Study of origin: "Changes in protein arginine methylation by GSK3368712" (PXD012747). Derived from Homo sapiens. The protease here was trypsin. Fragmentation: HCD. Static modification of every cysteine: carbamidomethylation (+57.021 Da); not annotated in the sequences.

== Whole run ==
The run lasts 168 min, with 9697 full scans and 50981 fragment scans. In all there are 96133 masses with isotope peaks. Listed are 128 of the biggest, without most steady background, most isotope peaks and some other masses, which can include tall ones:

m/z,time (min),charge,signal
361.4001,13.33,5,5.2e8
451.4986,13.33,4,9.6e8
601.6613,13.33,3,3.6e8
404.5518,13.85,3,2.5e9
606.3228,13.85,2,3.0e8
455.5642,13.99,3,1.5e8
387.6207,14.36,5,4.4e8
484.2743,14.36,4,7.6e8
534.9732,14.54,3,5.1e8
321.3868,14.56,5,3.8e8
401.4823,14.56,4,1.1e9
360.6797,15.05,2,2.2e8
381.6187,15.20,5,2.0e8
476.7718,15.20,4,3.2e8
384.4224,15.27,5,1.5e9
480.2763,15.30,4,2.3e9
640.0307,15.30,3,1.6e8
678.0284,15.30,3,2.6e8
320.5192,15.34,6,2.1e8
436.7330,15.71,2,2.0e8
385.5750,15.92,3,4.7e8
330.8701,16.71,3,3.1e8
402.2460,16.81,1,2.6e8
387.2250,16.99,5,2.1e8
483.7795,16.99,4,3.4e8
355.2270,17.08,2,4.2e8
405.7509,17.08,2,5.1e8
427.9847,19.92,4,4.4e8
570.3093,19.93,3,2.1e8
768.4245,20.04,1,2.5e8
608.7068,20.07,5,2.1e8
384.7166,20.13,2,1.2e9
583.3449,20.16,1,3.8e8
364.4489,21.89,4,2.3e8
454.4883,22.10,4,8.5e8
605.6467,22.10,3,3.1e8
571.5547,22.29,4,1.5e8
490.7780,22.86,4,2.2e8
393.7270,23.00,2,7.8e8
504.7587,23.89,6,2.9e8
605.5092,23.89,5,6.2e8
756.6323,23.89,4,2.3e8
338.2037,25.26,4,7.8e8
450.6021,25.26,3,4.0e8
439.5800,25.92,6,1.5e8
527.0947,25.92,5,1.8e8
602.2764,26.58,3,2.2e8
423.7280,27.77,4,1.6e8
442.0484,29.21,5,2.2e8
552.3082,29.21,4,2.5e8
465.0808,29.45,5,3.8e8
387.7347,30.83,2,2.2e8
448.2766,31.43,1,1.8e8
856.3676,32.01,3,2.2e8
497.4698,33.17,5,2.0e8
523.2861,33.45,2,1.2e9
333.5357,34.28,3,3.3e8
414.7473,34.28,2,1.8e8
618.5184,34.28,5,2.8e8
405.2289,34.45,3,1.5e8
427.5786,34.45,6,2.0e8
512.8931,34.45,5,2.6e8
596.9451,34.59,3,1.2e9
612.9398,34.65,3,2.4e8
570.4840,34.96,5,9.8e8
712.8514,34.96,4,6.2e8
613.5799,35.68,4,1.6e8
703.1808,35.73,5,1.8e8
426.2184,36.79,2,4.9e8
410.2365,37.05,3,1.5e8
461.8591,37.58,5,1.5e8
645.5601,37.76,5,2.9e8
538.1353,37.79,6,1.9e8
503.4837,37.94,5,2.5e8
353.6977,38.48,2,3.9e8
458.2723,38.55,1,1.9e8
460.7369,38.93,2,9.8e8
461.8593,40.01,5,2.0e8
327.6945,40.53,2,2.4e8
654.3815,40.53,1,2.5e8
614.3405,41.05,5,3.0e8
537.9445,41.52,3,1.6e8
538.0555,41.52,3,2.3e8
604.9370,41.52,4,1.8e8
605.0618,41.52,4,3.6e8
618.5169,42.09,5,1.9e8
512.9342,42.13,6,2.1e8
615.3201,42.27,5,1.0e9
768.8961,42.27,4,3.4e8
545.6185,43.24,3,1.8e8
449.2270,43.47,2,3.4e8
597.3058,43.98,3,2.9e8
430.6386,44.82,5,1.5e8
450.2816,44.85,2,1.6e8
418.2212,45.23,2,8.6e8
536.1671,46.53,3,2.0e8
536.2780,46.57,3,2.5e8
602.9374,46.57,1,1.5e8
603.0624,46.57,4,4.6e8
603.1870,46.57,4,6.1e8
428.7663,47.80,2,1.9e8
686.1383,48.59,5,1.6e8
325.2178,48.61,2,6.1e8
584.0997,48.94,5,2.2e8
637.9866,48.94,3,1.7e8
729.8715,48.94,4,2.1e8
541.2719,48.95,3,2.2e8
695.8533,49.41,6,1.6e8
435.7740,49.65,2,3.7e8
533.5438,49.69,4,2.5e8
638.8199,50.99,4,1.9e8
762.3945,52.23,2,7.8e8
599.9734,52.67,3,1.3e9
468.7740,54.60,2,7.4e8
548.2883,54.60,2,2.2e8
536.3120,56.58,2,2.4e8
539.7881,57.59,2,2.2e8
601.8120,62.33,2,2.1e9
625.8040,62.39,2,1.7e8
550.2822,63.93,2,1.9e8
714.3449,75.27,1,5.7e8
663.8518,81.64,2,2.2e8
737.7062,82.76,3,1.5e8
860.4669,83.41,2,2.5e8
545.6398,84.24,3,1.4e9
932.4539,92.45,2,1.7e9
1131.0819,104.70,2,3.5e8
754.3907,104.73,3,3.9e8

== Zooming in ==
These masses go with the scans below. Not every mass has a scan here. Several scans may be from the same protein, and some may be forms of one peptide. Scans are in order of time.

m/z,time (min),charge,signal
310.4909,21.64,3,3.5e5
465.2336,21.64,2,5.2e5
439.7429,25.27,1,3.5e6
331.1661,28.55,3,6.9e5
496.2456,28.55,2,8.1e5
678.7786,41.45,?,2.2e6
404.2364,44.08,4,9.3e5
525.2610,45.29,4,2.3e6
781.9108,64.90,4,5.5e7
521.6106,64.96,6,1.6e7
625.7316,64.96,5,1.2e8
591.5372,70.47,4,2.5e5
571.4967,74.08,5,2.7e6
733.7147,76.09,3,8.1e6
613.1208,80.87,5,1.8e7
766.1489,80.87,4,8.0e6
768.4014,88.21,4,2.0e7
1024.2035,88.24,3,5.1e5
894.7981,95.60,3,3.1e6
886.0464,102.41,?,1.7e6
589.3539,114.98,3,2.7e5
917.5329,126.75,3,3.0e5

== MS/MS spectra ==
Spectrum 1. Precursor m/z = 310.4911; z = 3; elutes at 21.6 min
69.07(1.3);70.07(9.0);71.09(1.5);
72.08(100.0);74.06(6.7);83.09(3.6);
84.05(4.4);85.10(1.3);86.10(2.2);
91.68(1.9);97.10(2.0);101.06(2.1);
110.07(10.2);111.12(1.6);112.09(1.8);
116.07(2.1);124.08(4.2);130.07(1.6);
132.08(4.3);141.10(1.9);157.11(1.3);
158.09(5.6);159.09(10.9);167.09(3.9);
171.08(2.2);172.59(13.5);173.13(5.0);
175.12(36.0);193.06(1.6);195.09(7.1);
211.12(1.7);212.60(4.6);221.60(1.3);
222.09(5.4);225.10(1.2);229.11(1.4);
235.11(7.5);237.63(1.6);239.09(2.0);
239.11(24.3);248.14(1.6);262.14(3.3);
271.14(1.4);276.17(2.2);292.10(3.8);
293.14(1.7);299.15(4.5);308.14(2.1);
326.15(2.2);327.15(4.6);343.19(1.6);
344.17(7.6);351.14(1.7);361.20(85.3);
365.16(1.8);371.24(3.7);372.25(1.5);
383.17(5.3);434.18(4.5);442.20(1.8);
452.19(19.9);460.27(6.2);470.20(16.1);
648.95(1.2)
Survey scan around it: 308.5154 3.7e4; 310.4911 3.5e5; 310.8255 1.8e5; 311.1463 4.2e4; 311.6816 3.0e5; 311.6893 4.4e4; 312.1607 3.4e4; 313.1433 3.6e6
Fragment annotation: y1 (175.12); y2 (361.20); y3 (460.27); b2 (239.11); b3 (326.15); b4 (383.17); b5 (470.20); y1-H2O (157.11); y1-NH3 (158.09); y2-H2O (343.19); y2-NH3 (344.17); y2-NH3^2 (172.59); b3-H2O (308.14); b4-H2O (365.16); b5-H2O (452.19); a1 (74.06); a2 (211.12); a5 (442.20); int(HS) (225.10); immonium V (72.08); immonium H (110.07); immonium R-NH3 (112.09); immonium W (159.09)
Call: THSGSVWR
How sure: 99%
Next best: -
Source protein: Nucleoporin SEH1 (SEH1L, Q96EE3)

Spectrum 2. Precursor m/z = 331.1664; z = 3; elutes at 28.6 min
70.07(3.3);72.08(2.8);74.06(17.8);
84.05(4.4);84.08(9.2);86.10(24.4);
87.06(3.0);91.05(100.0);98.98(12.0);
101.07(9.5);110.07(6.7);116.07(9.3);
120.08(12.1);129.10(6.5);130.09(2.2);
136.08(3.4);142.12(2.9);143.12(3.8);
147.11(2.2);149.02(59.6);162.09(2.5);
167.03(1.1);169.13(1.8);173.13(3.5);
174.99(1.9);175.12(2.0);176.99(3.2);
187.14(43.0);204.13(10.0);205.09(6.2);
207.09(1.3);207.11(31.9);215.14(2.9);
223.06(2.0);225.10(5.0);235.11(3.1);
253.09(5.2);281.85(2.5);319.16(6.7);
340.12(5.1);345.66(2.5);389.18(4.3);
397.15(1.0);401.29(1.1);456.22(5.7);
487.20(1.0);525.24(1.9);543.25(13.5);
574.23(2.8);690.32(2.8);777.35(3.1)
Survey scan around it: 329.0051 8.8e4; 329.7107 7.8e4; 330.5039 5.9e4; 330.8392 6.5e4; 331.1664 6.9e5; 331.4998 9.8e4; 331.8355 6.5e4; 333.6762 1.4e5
Fragment annotation: y1 (147.11); y1^2 (74.06); y2 (204.13); y3 (319.16); y4 (456.22); y5 (543.25); y6 (690.32); y6^2 (345.66); y7 (777.35); y7^2 (389.18); b2 (215.14); y1-H2O (129.10); y1-NH3 (130.09); y5-H2O (525.24); a2 (187.14); int(SHD) (340.12); int(SHDG) (397.15); immonium K-NH3 (84.08); immonium L/I (86.10); immonium H (110.07); immonium F (120.08)
Call: TLSFSHDGK
How sure: 99%
Next best: -
Source protein: THO complex subunit 3 (THOC3, Q96J01)

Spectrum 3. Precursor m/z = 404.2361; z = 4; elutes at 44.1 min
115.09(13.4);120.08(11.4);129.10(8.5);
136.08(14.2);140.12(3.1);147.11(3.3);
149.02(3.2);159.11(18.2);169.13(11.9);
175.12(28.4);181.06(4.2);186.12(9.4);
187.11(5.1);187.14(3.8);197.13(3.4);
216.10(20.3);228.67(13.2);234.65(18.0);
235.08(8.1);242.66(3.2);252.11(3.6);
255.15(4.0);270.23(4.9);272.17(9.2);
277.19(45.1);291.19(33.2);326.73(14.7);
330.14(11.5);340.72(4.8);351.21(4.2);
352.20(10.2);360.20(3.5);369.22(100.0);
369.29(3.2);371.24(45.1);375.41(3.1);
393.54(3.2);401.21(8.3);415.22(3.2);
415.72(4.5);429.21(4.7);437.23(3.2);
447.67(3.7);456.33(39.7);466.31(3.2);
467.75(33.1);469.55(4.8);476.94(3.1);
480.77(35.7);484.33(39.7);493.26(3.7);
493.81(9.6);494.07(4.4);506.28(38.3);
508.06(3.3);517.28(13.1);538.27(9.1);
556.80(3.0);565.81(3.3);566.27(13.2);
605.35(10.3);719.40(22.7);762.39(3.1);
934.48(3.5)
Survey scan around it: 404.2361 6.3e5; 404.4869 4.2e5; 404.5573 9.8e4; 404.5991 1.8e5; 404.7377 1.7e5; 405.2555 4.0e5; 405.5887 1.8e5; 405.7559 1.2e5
Fragment annotation: y1 (175.12); y2 (272.17); y3 (369.22); y4 (506.28); y5 (605.35); y6 (719.40); y6^2 (360.20); y8 (934.48); y8^2 (467.75); y9^2 (517.28); y10^2 (565.81); b2 (187.11); b3 (371.24); b3^2 (186.12); b4 (484.33); b4^2 (242.66); b5^2 (291.19); b6^2 (340.72); y2-NH3 (255.15); y3-H2O (351.21); y3-NH3 (352.20); y7-NH3^2 (415.72); y10-H2O^2 (556.80); a2 (159.11); a4 (456.33); int(PV-CO) (169.13); int(PV) (197.13); int(SQ) (216.10); int(SQN) (330.14); int(VSQN) (429.21)
Call: SVR(+28.03)LPVSQNVHPPR
How sure: 90%
Next best: -
Source protein: Nuclear receptor coactivator 6 (NCOA6, Q14686)

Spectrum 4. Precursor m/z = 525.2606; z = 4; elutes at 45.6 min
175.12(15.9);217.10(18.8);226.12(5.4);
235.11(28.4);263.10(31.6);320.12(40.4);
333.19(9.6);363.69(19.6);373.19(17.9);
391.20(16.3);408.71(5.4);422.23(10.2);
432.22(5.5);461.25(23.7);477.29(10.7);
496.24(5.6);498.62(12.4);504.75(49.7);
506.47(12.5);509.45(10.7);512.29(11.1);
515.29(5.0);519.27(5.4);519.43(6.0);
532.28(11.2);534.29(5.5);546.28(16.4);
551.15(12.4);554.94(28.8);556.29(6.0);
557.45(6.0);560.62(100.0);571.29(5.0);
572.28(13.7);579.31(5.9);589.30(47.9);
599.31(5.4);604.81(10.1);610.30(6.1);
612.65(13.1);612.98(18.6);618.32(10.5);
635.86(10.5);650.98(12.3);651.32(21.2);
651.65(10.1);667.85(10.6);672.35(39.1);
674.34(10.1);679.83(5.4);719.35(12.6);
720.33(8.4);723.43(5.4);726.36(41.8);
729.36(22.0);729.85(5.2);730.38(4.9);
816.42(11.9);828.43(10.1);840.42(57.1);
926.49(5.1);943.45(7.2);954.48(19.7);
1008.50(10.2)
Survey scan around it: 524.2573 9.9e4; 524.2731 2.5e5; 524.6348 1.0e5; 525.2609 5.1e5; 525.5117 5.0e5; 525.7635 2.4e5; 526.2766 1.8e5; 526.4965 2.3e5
Fragment annotation: y1 (175.12); y3 (333.19); y4 (461.25); y5 (589.30); y6 (726.36); y6^2 (363.69); y9 (1008.50); y9^2 (504.75); y14^2 (840.42); y14^3 (560.62); y16^3 (612.65); y17^3 (650.98); b2 (263.10); b3 (320.12); b7 (828.43); y5-H2O (571.29); y5-NH3 (572.28); y9-NH3^2 (496.24); y12-NH3^2 (719.35); a2 (235.11); int(PQ) (226.12); int(PQR(+28.03)FD) (672.35); int(PQR(+28.03)FDG) (729.36); y16^3+i (612.98); y17^3+i (651.32)
Call: FDGVPQR(+28.03)FDGPQHQQASR
How sure: 85%
Next best: -
Source protein: Pre-mRNA cleavage complex 2 protein Pcf11 (PCF11, O94913)

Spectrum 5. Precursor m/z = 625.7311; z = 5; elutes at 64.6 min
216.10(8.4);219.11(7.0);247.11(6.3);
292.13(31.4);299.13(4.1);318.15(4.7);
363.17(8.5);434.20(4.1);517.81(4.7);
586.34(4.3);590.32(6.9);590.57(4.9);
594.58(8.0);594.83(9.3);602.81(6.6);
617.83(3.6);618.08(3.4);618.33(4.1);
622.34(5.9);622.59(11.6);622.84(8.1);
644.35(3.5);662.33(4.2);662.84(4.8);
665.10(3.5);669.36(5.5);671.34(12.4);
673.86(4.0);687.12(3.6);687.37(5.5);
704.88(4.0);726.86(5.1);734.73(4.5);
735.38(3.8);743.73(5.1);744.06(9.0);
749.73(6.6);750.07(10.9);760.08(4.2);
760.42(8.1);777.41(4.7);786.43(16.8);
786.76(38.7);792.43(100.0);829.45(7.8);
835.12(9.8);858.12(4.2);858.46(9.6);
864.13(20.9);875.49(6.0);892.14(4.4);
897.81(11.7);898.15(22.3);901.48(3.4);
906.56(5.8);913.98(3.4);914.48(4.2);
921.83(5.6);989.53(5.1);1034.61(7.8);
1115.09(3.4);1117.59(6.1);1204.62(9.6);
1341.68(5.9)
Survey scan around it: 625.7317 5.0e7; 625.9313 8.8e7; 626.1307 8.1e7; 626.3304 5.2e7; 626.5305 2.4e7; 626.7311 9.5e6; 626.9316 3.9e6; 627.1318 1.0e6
Fragment annotation: y6 (875.49); y7 (989.53); y8 (1117.59); y9 (1204.62); y9^2 (602.81); y10 (1341.68); y10^2 (671.34); y11^2 (735.38); y14^2 (913.98); y18^3 (760.08); y19^3 (792.43); y20^3 (835.12); y21^3 (864.13); y22^3 (897.81); b3 (292.13); b4 (363.17); b5 (434.20); y6-NH3 (858.46); y10-H2O^2 (662.33); y10-NH3^2 (662.84); y11-NH3^2 (726.86); int(SQ) (216.10); int(FA) (219.11); y18^3+i (760.42); y22^3+i (898.15); y14^2+i (914.48)
Call: SGFAATSQPGPR(+28.03)LPFIQHSQNPR(+28.03)FYHK
How sure: 70%
Next best: SGFAATSQPGPR(+28.03)LPFIQHSQNPRFYHK(+28.03) (5%)
Source protein: G protein pathway suppressor 2 (GPS2, Q13227), if the peptide is right

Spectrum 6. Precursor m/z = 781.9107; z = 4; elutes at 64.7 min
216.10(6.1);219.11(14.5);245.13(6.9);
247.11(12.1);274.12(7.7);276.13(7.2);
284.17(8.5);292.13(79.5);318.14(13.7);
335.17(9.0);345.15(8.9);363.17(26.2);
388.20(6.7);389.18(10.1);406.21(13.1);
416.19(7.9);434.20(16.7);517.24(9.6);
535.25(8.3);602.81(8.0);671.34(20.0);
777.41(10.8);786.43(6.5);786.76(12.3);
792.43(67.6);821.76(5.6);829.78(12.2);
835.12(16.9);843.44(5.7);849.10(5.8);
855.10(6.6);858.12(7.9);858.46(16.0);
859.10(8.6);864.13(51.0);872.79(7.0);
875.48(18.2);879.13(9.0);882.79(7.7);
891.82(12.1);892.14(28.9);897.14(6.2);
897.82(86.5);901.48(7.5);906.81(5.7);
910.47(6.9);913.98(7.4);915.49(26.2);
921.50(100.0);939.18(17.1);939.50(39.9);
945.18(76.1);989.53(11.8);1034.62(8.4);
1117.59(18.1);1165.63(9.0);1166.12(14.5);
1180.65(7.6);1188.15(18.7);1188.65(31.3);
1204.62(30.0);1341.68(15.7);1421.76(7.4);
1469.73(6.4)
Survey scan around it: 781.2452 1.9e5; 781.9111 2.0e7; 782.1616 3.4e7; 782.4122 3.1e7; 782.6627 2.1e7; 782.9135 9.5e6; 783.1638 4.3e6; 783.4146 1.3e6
Fragment annotation: y2 (284.17); y6 (875.48); y7 (989.53); y8 (1117.59); y9 (1204.62); y9^2 (602.81); y10 (1341.68); y10^2 (671.34); y11 (1469.73); y14^2 (913.98); y19^2 (1188.15); y19^3 (792.43); y20^3 (835.12); y21^3 (864.13); y22^3 (897.82); y23^3 (921.50); y24^3 (945.18); b3 (292.13); b4 (363.17); b5 (434.20); b6 (535.25); y6-NH3 (858.46); b3-H2O (274.12); b4-H2O (345.15); b5-H2O (416.19); b6-H2O (517.24); a4 (335.17); a5 (406.21); parent-H2O^4 (777.41); int(SQ) (216.10); int(FA) (219.11); int(PF) (245.13); int(GFA) (276.13); y19^2+i (1188.65)
Call: SGFAATSQPGPR(+28.03)LPFIQHSQNPR(+28.03)FYHK
How sure: 80%
Next best: -
Source protein: G protein pathway suppressor 2 (GPS2, Q13227), if the peptide is right

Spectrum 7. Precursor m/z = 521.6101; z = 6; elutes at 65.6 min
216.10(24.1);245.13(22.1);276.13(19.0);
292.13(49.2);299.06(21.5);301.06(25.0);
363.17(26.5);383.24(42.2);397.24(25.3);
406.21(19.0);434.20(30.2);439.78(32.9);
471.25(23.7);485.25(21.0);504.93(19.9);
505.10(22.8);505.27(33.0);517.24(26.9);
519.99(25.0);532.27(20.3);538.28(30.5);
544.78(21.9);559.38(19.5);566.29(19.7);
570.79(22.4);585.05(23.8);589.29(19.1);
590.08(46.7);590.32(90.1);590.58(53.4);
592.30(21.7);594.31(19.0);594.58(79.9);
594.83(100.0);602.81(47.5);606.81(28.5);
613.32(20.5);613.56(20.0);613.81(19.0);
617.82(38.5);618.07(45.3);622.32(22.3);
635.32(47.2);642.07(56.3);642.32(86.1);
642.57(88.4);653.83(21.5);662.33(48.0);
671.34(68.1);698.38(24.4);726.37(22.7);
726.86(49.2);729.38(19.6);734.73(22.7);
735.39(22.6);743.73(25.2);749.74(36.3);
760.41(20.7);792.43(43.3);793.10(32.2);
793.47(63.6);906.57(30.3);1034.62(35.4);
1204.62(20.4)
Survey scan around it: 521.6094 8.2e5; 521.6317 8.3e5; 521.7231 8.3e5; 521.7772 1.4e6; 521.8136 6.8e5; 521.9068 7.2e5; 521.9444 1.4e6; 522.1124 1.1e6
Fragment annotation: y4 (594.31); y9 (1204.62); y9^2 (602.81); y10^2 (671.34); y11^2 (735.39); y19^3 (792.43); b3 (292.13); b4 (363.17); b5 (434.20); b14^2 (698.38); y10-H2O^2 (662.33); y11-H2O^2 (726.37); y11-NH3^2 (726.86); b6-H2O (517.24); a5 (406.21); int(GFA) (276.13); int(PR(+28.03)FYH) (729.38)
Call: SGFAATSQPGPR(+28.03)LPFIQHSQNPR(+28.03)FYHK
How sure: 35%
Next best: -
Source protein: G protein pathway suppressor 2 (GPS2, Q13227), if the peptide is right

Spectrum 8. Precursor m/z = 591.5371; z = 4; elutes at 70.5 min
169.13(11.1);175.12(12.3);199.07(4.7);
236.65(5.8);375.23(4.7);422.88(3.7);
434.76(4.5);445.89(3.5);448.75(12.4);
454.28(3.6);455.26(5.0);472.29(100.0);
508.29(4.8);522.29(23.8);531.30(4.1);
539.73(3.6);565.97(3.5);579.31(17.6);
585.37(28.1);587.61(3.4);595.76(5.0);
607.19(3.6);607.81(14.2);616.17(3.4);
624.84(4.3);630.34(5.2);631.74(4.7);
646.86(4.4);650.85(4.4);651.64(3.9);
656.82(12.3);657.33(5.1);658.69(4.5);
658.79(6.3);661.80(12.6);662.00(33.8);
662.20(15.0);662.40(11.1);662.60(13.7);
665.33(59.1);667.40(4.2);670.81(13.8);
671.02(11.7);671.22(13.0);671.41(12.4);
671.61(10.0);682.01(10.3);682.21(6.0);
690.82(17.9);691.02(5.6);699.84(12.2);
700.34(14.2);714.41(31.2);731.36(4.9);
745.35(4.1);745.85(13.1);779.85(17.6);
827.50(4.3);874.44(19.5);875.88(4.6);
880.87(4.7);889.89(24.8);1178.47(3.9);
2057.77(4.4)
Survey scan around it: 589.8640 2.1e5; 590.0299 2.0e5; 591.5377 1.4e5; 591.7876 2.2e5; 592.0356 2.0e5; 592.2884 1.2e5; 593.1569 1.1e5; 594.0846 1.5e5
Fragment annotation: y1 (175.12); y3 (375.23); y4 (472.29); y4^2 (236.65); y5 (585.37); y6 (714.41); y7 (874.44); b7^2 (448.75); b8^2 (522.29); b9^2 (579.31); b10^2 (607.81); b11^2 (665.33); b12^2 (745.35); b14^2 (889.89); y4-H2O (454.28); y4-NH3 (455.26); b11-NH3^2 (656.82); b14-H2O^2 (880.87)
Call: (+28.03)-KSTR(+28.03)GYFFNGDCCELPTVR
How sure: 45%
Next best: K(+28.03)STR(+28.03)GYFFNGDCCELPTVR (40%)
Source protein: Isoform 3 of Ligand-dependent corepressor (LCOR, Q96JN0-3)

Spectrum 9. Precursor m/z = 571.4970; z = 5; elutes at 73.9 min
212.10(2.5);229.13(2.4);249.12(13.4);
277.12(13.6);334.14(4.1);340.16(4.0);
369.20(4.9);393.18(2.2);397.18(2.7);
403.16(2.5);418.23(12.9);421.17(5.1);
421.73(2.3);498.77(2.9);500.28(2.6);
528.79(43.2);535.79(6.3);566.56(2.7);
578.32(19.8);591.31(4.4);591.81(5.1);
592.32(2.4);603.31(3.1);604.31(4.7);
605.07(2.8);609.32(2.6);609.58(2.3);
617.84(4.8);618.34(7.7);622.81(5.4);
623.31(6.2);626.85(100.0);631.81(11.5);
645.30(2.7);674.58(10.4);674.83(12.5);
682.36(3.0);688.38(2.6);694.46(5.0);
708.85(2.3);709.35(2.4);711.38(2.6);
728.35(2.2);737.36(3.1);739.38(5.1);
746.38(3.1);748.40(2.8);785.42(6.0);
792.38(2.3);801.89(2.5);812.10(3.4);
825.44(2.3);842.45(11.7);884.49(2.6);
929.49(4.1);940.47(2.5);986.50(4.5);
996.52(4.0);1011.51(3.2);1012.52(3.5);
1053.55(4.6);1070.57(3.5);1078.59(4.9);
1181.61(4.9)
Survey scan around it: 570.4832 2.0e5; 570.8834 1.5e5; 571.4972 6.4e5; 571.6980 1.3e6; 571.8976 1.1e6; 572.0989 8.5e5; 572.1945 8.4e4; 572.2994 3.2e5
Fragment annotation: y3 (369.20); y5 (645.30); y8^2 (500.28); y9^2 (528.79); y10^2 (578.32); y11^2 (626.85); y11^3 (418.23); b2 (277.12); b3 (334.14); b4 (421.17); b9 (929.49); b12^2 (631.81); b14^2 (708.85); b15^2 (737.36); y11-H2O^2 (617.84); y11-NH3^2 (618.34); y12-NH3^2 (682.36); y14-NH3^2 (739.38); b4-H2O (403.16); b12-H2O^2 (622.81); b15-H2O^2 (728.35); b16-H2O^2 (792.38); a2 (249.12); a4 (393.18); int(PGG) (212.10); int(PGGQ) (340.16); b12-H2O^2+i (623.31); b14^2+i (709.35)
Call: FEGSPGGLR(+28.03)FEGPGGQPVGGLR(+28.03)FEGHR
How sure: 80%
Next best: -
Source protein: Pre-mRNA cleavage complex 2 protein Pcf11 (PCF11, O94913), if the peptide is right

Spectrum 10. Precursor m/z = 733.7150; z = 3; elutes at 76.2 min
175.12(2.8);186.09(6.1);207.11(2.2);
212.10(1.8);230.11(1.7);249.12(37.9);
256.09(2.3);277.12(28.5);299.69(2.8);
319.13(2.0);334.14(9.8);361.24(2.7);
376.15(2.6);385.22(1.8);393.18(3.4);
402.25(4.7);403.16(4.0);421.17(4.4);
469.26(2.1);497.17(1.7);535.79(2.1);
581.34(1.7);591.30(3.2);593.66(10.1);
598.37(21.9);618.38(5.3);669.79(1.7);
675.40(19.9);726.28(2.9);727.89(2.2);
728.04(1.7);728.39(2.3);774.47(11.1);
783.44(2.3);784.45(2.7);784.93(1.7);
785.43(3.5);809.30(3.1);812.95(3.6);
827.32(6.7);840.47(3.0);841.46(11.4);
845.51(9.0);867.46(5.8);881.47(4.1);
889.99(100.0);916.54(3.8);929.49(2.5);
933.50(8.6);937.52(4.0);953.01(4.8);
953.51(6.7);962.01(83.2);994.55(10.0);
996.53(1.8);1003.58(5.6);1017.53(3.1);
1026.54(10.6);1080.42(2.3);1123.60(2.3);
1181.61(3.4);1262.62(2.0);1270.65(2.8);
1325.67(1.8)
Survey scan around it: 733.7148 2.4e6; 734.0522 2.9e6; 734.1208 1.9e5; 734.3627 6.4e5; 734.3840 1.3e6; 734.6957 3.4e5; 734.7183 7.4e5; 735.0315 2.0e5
Fragment annotation: y1 (175.12); y4 (402.25); y6 (598.37); y6^2 (299.69); y8 (783.44); y9 (840.47); y10 (937.52); y10^2 (469.26); y11 (994.55); y12 (1123.60); y13 (1270.65); y14^2 (727.89); y15^2 (784.45); y16^2 (812.95); y17^2 (841.46); y18^2 (889.99); y19^2 (933.50); y20^2 (962.01); y21^2 (1026.54); b2 (277.12); b3 (334.14); b4 (421.17); b9 (929.49); b12 (1262.62); y4-NH3 (385.22); y6-NH3 (581.34); y18-NH3^2 (881.47); y20-H2O^2 (953.01); y20-NH3^2 (953.51); y21-H2O^2 (1017.53); b4-H2O (403.16); a2 (249.12); a4 (393.18); parent-NH3^3 (728.04); int(PGG) (212.10); y14^2+i (728.39)
Call: FEGSPGGLR(+28.03)FEGPGGQPVGGLR
How sure: 90%
Next best: -
Source protein: Pre-mRNA cleavage complex 2 protein Pcf11 (PCF11, O94913)

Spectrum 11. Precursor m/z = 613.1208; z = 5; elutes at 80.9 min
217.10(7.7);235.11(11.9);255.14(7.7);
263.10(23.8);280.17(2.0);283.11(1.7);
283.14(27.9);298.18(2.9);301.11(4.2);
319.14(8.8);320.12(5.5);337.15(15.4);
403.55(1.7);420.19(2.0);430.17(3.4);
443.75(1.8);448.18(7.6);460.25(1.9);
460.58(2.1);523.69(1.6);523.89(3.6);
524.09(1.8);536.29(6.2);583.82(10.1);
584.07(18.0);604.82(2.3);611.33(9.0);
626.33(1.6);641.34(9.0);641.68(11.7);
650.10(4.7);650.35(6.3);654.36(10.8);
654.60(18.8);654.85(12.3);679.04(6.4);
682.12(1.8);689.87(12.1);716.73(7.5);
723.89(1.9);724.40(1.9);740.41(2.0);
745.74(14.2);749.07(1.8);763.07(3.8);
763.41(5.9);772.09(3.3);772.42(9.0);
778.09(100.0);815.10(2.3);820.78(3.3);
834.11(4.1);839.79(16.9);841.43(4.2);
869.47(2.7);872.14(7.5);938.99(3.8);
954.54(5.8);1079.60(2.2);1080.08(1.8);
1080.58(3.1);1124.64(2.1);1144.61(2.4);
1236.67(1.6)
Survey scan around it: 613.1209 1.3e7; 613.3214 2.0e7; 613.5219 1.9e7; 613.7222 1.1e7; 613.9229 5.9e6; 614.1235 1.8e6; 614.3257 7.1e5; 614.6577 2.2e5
Fragment annotation: y7^2 (443.75); y9^2 (536.29); y10^2 (604.82); y10^3 (403.55); y12^2 (689.87); y12^3 (460.25); y16^3 (641.34); y17^3 (679.04); y18^3 (716.73); y19^3 (745.74); y20^3 (778.09); y21^3 (820.78); y22^3 (839.79); y23^3 (872.14); b2 (263.10); b3 (320.12); b4 (448.18); y7-NH3 (869.47); b4-H2O (430.17); a2 (235.11); a4 (420.19); int(PSL-H2O) (280.17); int(GQP) (283.14); int(PSL) (298.18); int(DGQ) (301.11); y12^3+i (460.58); y16^3+i (641.68)
Call: FDGQPGQPSLLPR(+28.03)FDGLHGQPGPR(+28.03)FER
How sure: 70%
Next best: FDGQPGQPSLLPR(+28.03)FDGLHGQPGPRFER(+28.03) (5%)
Source protein: Pre-mRNA cleavage complex 2 protein Pcf11 (PCF11, O94913), if the peptide is right

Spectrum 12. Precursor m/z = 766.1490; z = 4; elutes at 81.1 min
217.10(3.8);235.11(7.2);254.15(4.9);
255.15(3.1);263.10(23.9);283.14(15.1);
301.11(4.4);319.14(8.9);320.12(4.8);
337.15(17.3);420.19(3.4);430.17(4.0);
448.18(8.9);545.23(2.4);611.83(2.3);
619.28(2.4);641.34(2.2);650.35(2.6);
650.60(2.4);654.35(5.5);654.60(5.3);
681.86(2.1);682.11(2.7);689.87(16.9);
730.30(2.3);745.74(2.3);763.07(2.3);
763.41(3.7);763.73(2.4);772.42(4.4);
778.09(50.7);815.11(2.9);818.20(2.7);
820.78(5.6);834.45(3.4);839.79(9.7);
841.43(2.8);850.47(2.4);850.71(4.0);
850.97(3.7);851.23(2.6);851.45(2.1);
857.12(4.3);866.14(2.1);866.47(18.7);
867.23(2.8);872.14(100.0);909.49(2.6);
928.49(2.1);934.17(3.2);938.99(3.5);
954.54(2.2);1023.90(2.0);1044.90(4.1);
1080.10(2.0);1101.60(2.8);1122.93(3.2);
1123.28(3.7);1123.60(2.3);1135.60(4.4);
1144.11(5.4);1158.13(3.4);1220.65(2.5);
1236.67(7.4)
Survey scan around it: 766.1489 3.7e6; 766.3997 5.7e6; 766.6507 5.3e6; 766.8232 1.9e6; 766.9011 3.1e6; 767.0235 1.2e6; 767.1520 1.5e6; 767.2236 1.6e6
Fragment annotation: y12^2 (689.87); y16^3 (641.34); y19^3 (745.74); y20^3 (778.09); y21^3 (820.78); y22^3 (839.79); y23^3 (872.14); b2 (263.10); b3 (320.12); b4 (448.18); b5 (545.23); y20-NH3^2 (1158.13); b4-H2O (430.17); a2 (235.11); a4 (420.19); int(GQP) (283.14); int(DGQ) (301.11)
Call: FDGQPGQPSLLPR(+28.03)FDGLHGQPGPR(+28.03)FER
How sure: 30%
Next best: -
Source protein: Pre-mRNA cleavage complex 2 protein Pcf11 (PCF11, O94913), if the peptide is right

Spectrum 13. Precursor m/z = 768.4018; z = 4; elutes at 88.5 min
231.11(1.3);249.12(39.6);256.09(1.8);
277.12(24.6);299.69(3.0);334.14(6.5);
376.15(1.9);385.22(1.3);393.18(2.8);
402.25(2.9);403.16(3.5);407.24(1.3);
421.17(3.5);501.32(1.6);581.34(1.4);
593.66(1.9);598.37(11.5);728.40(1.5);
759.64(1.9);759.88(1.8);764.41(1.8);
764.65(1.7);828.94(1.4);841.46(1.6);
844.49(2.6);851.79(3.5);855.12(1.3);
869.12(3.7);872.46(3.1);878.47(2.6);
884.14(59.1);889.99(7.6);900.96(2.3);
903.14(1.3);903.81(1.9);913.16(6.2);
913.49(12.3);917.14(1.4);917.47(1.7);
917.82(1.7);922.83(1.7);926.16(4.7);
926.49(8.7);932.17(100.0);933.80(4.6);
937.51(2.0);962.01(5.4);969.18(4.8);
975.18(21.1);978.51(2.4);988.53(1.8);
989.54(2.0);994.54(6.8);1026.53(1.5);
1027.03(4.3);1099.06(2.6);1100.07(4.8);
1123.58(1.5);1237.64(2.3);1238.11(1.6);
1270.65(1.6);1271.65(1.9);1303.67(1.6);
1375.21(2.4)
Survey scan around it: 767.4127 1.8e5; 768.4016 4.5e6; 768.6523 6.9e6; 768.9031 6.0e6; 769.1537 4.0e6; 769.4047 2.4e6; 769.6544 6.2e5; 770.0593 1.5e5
Compared with scan 10, this peptide measures about 871.45 Da heavier. Shared peaks include scan 10's y10, y11, y12, y13, y17^2, y18^2, y20^2 and y21^2.
Fragment annotation: y4 (402.25); y5 (501.32); y6 (598.37); y6^2 (299.69); y10 (937.51); y11 (994.54); y12 (1123.58); y13 (1270.65); y17^2 (841.46); y18^2 (889.99); y18^3 (593.66); y20^2 (962.01); y21^2 (1026.53); y22^2 (1100.07); y25^3 (851.79); y26^3 (884.14); y27^3 (913.16); y28^3 (932.17); y29^3 (975.18); b2 (277.12); b3 (334.14); b4 (421.17); b8 (872.46); b17^2 (900.96); y4-NH3 (385.22); y6-NH3 (581.34); b4-H2O (403.16); a2 (249.12); a4 (393.18); y27^3+i (913.49); y13+i (1271.65)
Call: FEGSPGLR(+28.03)FEGSPGGLR(+28.03)FEGPGGQPVGGLR
How sure: 85%
Next best: -
Source protein: Pre-mRNA cleavage complex 2 protein Pcf11 (PCF11, O94913)

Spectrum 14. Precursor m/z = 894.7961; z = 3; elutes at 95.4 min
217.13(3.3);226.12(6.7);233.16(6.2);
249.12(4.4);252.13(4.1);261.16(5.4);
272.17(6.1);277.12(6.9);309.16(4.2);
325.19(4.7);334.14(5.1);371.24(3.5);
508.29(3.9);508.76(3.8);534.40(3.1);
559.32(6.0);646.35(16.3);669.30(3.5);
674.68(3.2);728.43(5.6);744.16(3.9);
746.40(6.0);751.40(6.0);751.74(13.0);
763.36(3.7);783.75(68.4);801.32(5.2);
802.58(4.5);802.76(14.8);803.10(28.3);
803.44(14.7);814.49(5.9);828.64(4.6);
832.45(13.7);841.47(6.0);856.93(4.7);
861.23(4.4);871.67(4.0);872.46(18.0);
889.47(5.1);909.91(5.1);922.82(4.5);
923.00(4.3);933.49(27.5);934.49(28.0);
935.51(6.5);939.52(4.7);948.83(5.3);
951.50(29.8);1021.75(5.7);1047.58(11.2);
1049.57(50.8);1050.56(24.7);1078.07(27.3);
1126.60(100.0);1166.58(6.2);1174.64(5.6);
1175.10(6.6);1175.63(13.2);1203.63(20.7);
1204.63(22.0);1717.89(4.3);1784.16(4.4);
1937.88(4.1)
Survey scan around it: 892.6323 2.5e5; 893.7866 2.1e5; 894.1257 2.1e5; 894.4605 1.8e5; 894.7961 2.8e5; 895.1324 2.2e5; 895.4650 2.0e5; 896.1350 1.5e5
Fragment annotation: y11^2 (508.76); y17^2 (872.46); y18^2 (923.00); y19^2 (951.50); y21^2 (1049.57); y22^2 (1078.07); y23^2 (1126.60); y24^2 (1175.10); y24^3 (783.75); y25^2 (1203.63); y25^3 (802.76); b2 (277.12); b3 (334.14); a2 (249.12); int(GPP) (252.13); int(GPPG) (309.16); int(GPIG) (325.19); y25^3+i (803.10)
Call: FEGPPGPVGTPLR(+28.03)FEGPIGQAGGGGFR
How sure: 35%
Next best: -
Source protein: Pre-mRNA cleavage complex 2 protein Pcf11 (PCF11, O94913), if the peptide is right

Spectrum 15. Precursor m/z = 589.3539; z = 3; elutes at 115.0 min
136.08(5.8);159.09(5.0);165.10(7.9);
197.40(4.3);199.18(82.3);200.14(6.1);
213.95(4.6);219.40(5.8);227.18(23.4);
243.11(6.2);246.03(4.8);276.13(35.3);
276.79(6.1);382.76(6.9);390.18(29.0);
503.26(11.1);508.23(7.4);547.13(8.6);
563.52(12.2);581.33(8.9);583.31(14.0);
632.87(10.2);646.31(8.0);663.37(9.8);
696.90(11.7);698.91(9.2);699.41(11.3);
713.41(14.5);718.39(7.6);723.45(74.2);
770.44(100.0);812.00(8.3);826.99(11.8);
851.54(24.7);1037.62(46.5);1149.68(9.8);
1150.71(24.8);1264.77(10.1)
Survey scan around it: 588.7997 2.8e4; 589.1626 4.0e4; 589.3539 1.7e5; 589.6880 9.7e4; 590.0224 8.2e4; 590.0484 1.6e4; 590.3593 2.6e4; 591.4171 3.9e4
Fragment annotation: y6 (723.45); y7 (851.54); y8 (1037.62); y9 (1150.71); y10 (1264.77); y10^2 (632.87); y11^2 (696.90); y12^2 (770.44); y13^2 (826.99); b2 (227.18); a2 (199.18); int(QN) (243.11); int(FQ) (276.13); int(FQN) (390.18); int(LFQN) (503.26); immonium W (159.09)
Call: LLFQNLWKPR(+28.03)LNVP
How sure: 80%
Next best: -
Source protein: Eukaryotic translation initiation factor 4E type 2 (EIF4E2, O60573), if the peptide is right

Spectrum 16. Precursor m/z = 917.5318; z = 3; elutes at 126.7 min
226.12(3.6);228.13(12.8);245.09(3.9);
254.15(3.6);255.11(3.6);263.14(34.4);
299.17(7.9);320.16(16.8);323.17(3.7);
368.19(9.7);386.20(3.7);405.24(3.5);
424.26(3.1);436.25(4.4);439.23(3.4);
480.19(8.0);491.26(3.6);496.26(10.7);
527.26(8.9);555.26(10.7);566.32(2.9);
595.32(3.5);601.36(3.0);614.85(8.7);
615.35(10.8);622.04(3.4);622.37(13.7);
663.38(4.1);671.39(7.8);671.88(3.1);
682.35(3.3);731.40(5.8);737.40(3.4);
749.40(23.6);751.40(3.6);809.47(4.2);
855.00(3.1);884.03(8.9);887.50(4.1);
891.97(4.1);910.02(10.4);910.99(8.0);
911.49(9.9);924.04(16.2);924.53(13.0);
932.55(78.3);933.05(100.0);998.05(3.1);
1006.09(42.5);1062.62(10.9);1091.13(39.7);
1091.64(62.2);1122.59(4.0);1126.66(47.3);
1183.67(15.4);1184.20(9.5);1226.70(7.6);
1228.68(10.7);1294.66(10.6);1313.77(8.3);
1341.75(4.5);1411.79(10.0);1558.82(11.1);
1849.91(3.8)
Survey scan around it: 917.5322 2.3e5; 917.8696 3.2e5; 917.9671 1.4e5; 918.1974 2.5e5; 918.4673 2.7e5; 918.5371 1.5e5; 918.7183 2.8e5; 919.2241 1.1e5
Fragment annotation: y10^2 (601.36); y15^2 (884.03); y16^2 (932.55); y17^2 (1006.09); y18^2 (1062.62); y19^2 (1091.13); y20^2 (1126.66); y22^2 (1226.70); b2 (228.13); b3 (299.17); b4 (386.20); b9 (887.50); y16-NH3^2 (924.04); b4-H2O (368.19); int(PPQ) (323.17); int(PPQI) (436.25); int(PNLN) (439.23); int(PPQINI) (663.38); y16^2+i (933.05); y19^2+i (1091.64)
Call: LNASIAGLFPPQINIPLPPR(+28.03)PNLNR
How sure: 30%
Next best: -
Source protein: Nuclear receptor coactivator 6 (NCOA6, Q14686), if the peptide is right

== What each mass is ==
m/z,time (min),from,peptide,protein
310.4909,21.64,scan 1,THSGSVWR,SEH1L
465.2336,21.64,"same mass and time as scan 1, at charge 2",THSGSVWR,SEH1L
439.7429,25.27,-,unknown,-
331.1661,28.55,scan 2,TLSFSHDGK,THOC3
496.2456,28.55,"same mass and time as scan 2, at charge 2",TLSFSHDGK,THOC3
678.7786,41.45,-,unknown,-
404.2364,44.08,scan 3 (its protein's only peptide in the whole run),SVR(+28.03)LPVSQNVHPPR,NCOA6 (rests on one peptide)
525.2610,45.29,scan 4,FDGVPQR(+28.03)FDGPQHQQASR,PCF11
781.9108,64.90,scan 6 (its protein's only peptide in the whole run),SGFAATSQPGPR(+28.03)LPFIQHSQNPR(+28.03)FYHK (uncertain),"GPS2, if the peptide is right (rests on one peptide)"
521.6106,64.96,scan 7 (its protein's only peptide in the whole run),SGFAATSQPGPR(+28.03)LPFIQHSQNPR(+28.03)FYHK (only a guess),"GPS2, if the peptide is right (rests on one peptide)"
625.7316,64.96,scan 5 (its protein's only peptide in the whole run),SGFAATSQPGPR(+28.03)LPFIQHSQNPR(+28.03)FYHK (uncertain),"GPS2, if the peptide is right (rests on one peptide)"
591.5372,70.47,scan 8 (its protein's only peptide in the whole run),(+28.03)-KSTR(+28.03)GYFFNGDCCELPTVR (site uncertain),LCOR (rests on one peptide)
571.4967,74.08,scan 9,FEGSPGGLR(+28.03)FEGPGGQPVGGLR(+28.03)FEGHR (uncertain),"PCF11, if the peptide is right"
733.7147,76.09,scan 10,FEGSPGGLR(+28.03)FEGPGGQPVGGLR,PCF11
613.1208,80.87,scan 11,FDGQPGQPSLLPR(+28.03)FDGLHGQPGPR(+28.03)FER (uncertain),"PCF11, if the peptide is right"
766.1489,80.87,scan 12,FDGQPGQPSLLPR(+28.03)FDGLHGQPGPR(+28.03)FER (only a guess),"PCF11, if the peptide is right"
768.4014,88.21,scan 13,FEGSPGLR(+28.03)FEGSPGGLR(+28.03)FEGPGGQPVGGLR,PCF11
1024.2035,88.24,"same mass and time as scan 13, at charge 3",FEGSPGLR(+28.03)FEGSPGGLR(+28.03)FEGPGGQPVGGLR,PCF11
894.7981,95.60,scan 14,FEGPPGPVGTPLR(+28.03)FEGPIGQAGGGGFR (only a guess),"PCF11, if the peptide is right"
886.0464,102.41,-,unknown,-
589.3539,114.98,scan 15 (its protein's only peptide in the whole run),LLFQNLWKPR(+28.03)LNVP (uncertain),"EIF4E2, if the peptide is right (rests on one peptide)"
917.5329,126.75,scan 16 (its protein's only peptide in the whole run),LNASIAGLFPPQINIPLPPR(+28.03)PNLNR (only a guess),"NCOA6, if the peptide is right (rests on one peptide)"

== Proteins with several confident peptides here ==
- Scans 4, 10 and 13: 3 peptides of Pre-mRNA cleavage complex 2 protein Pcf11 (PCF11, O94913). These scans cover residues 848-877 and 1087-1104 of its 1555 residues. Scans 9, 11, 12 and 14 may belong here too.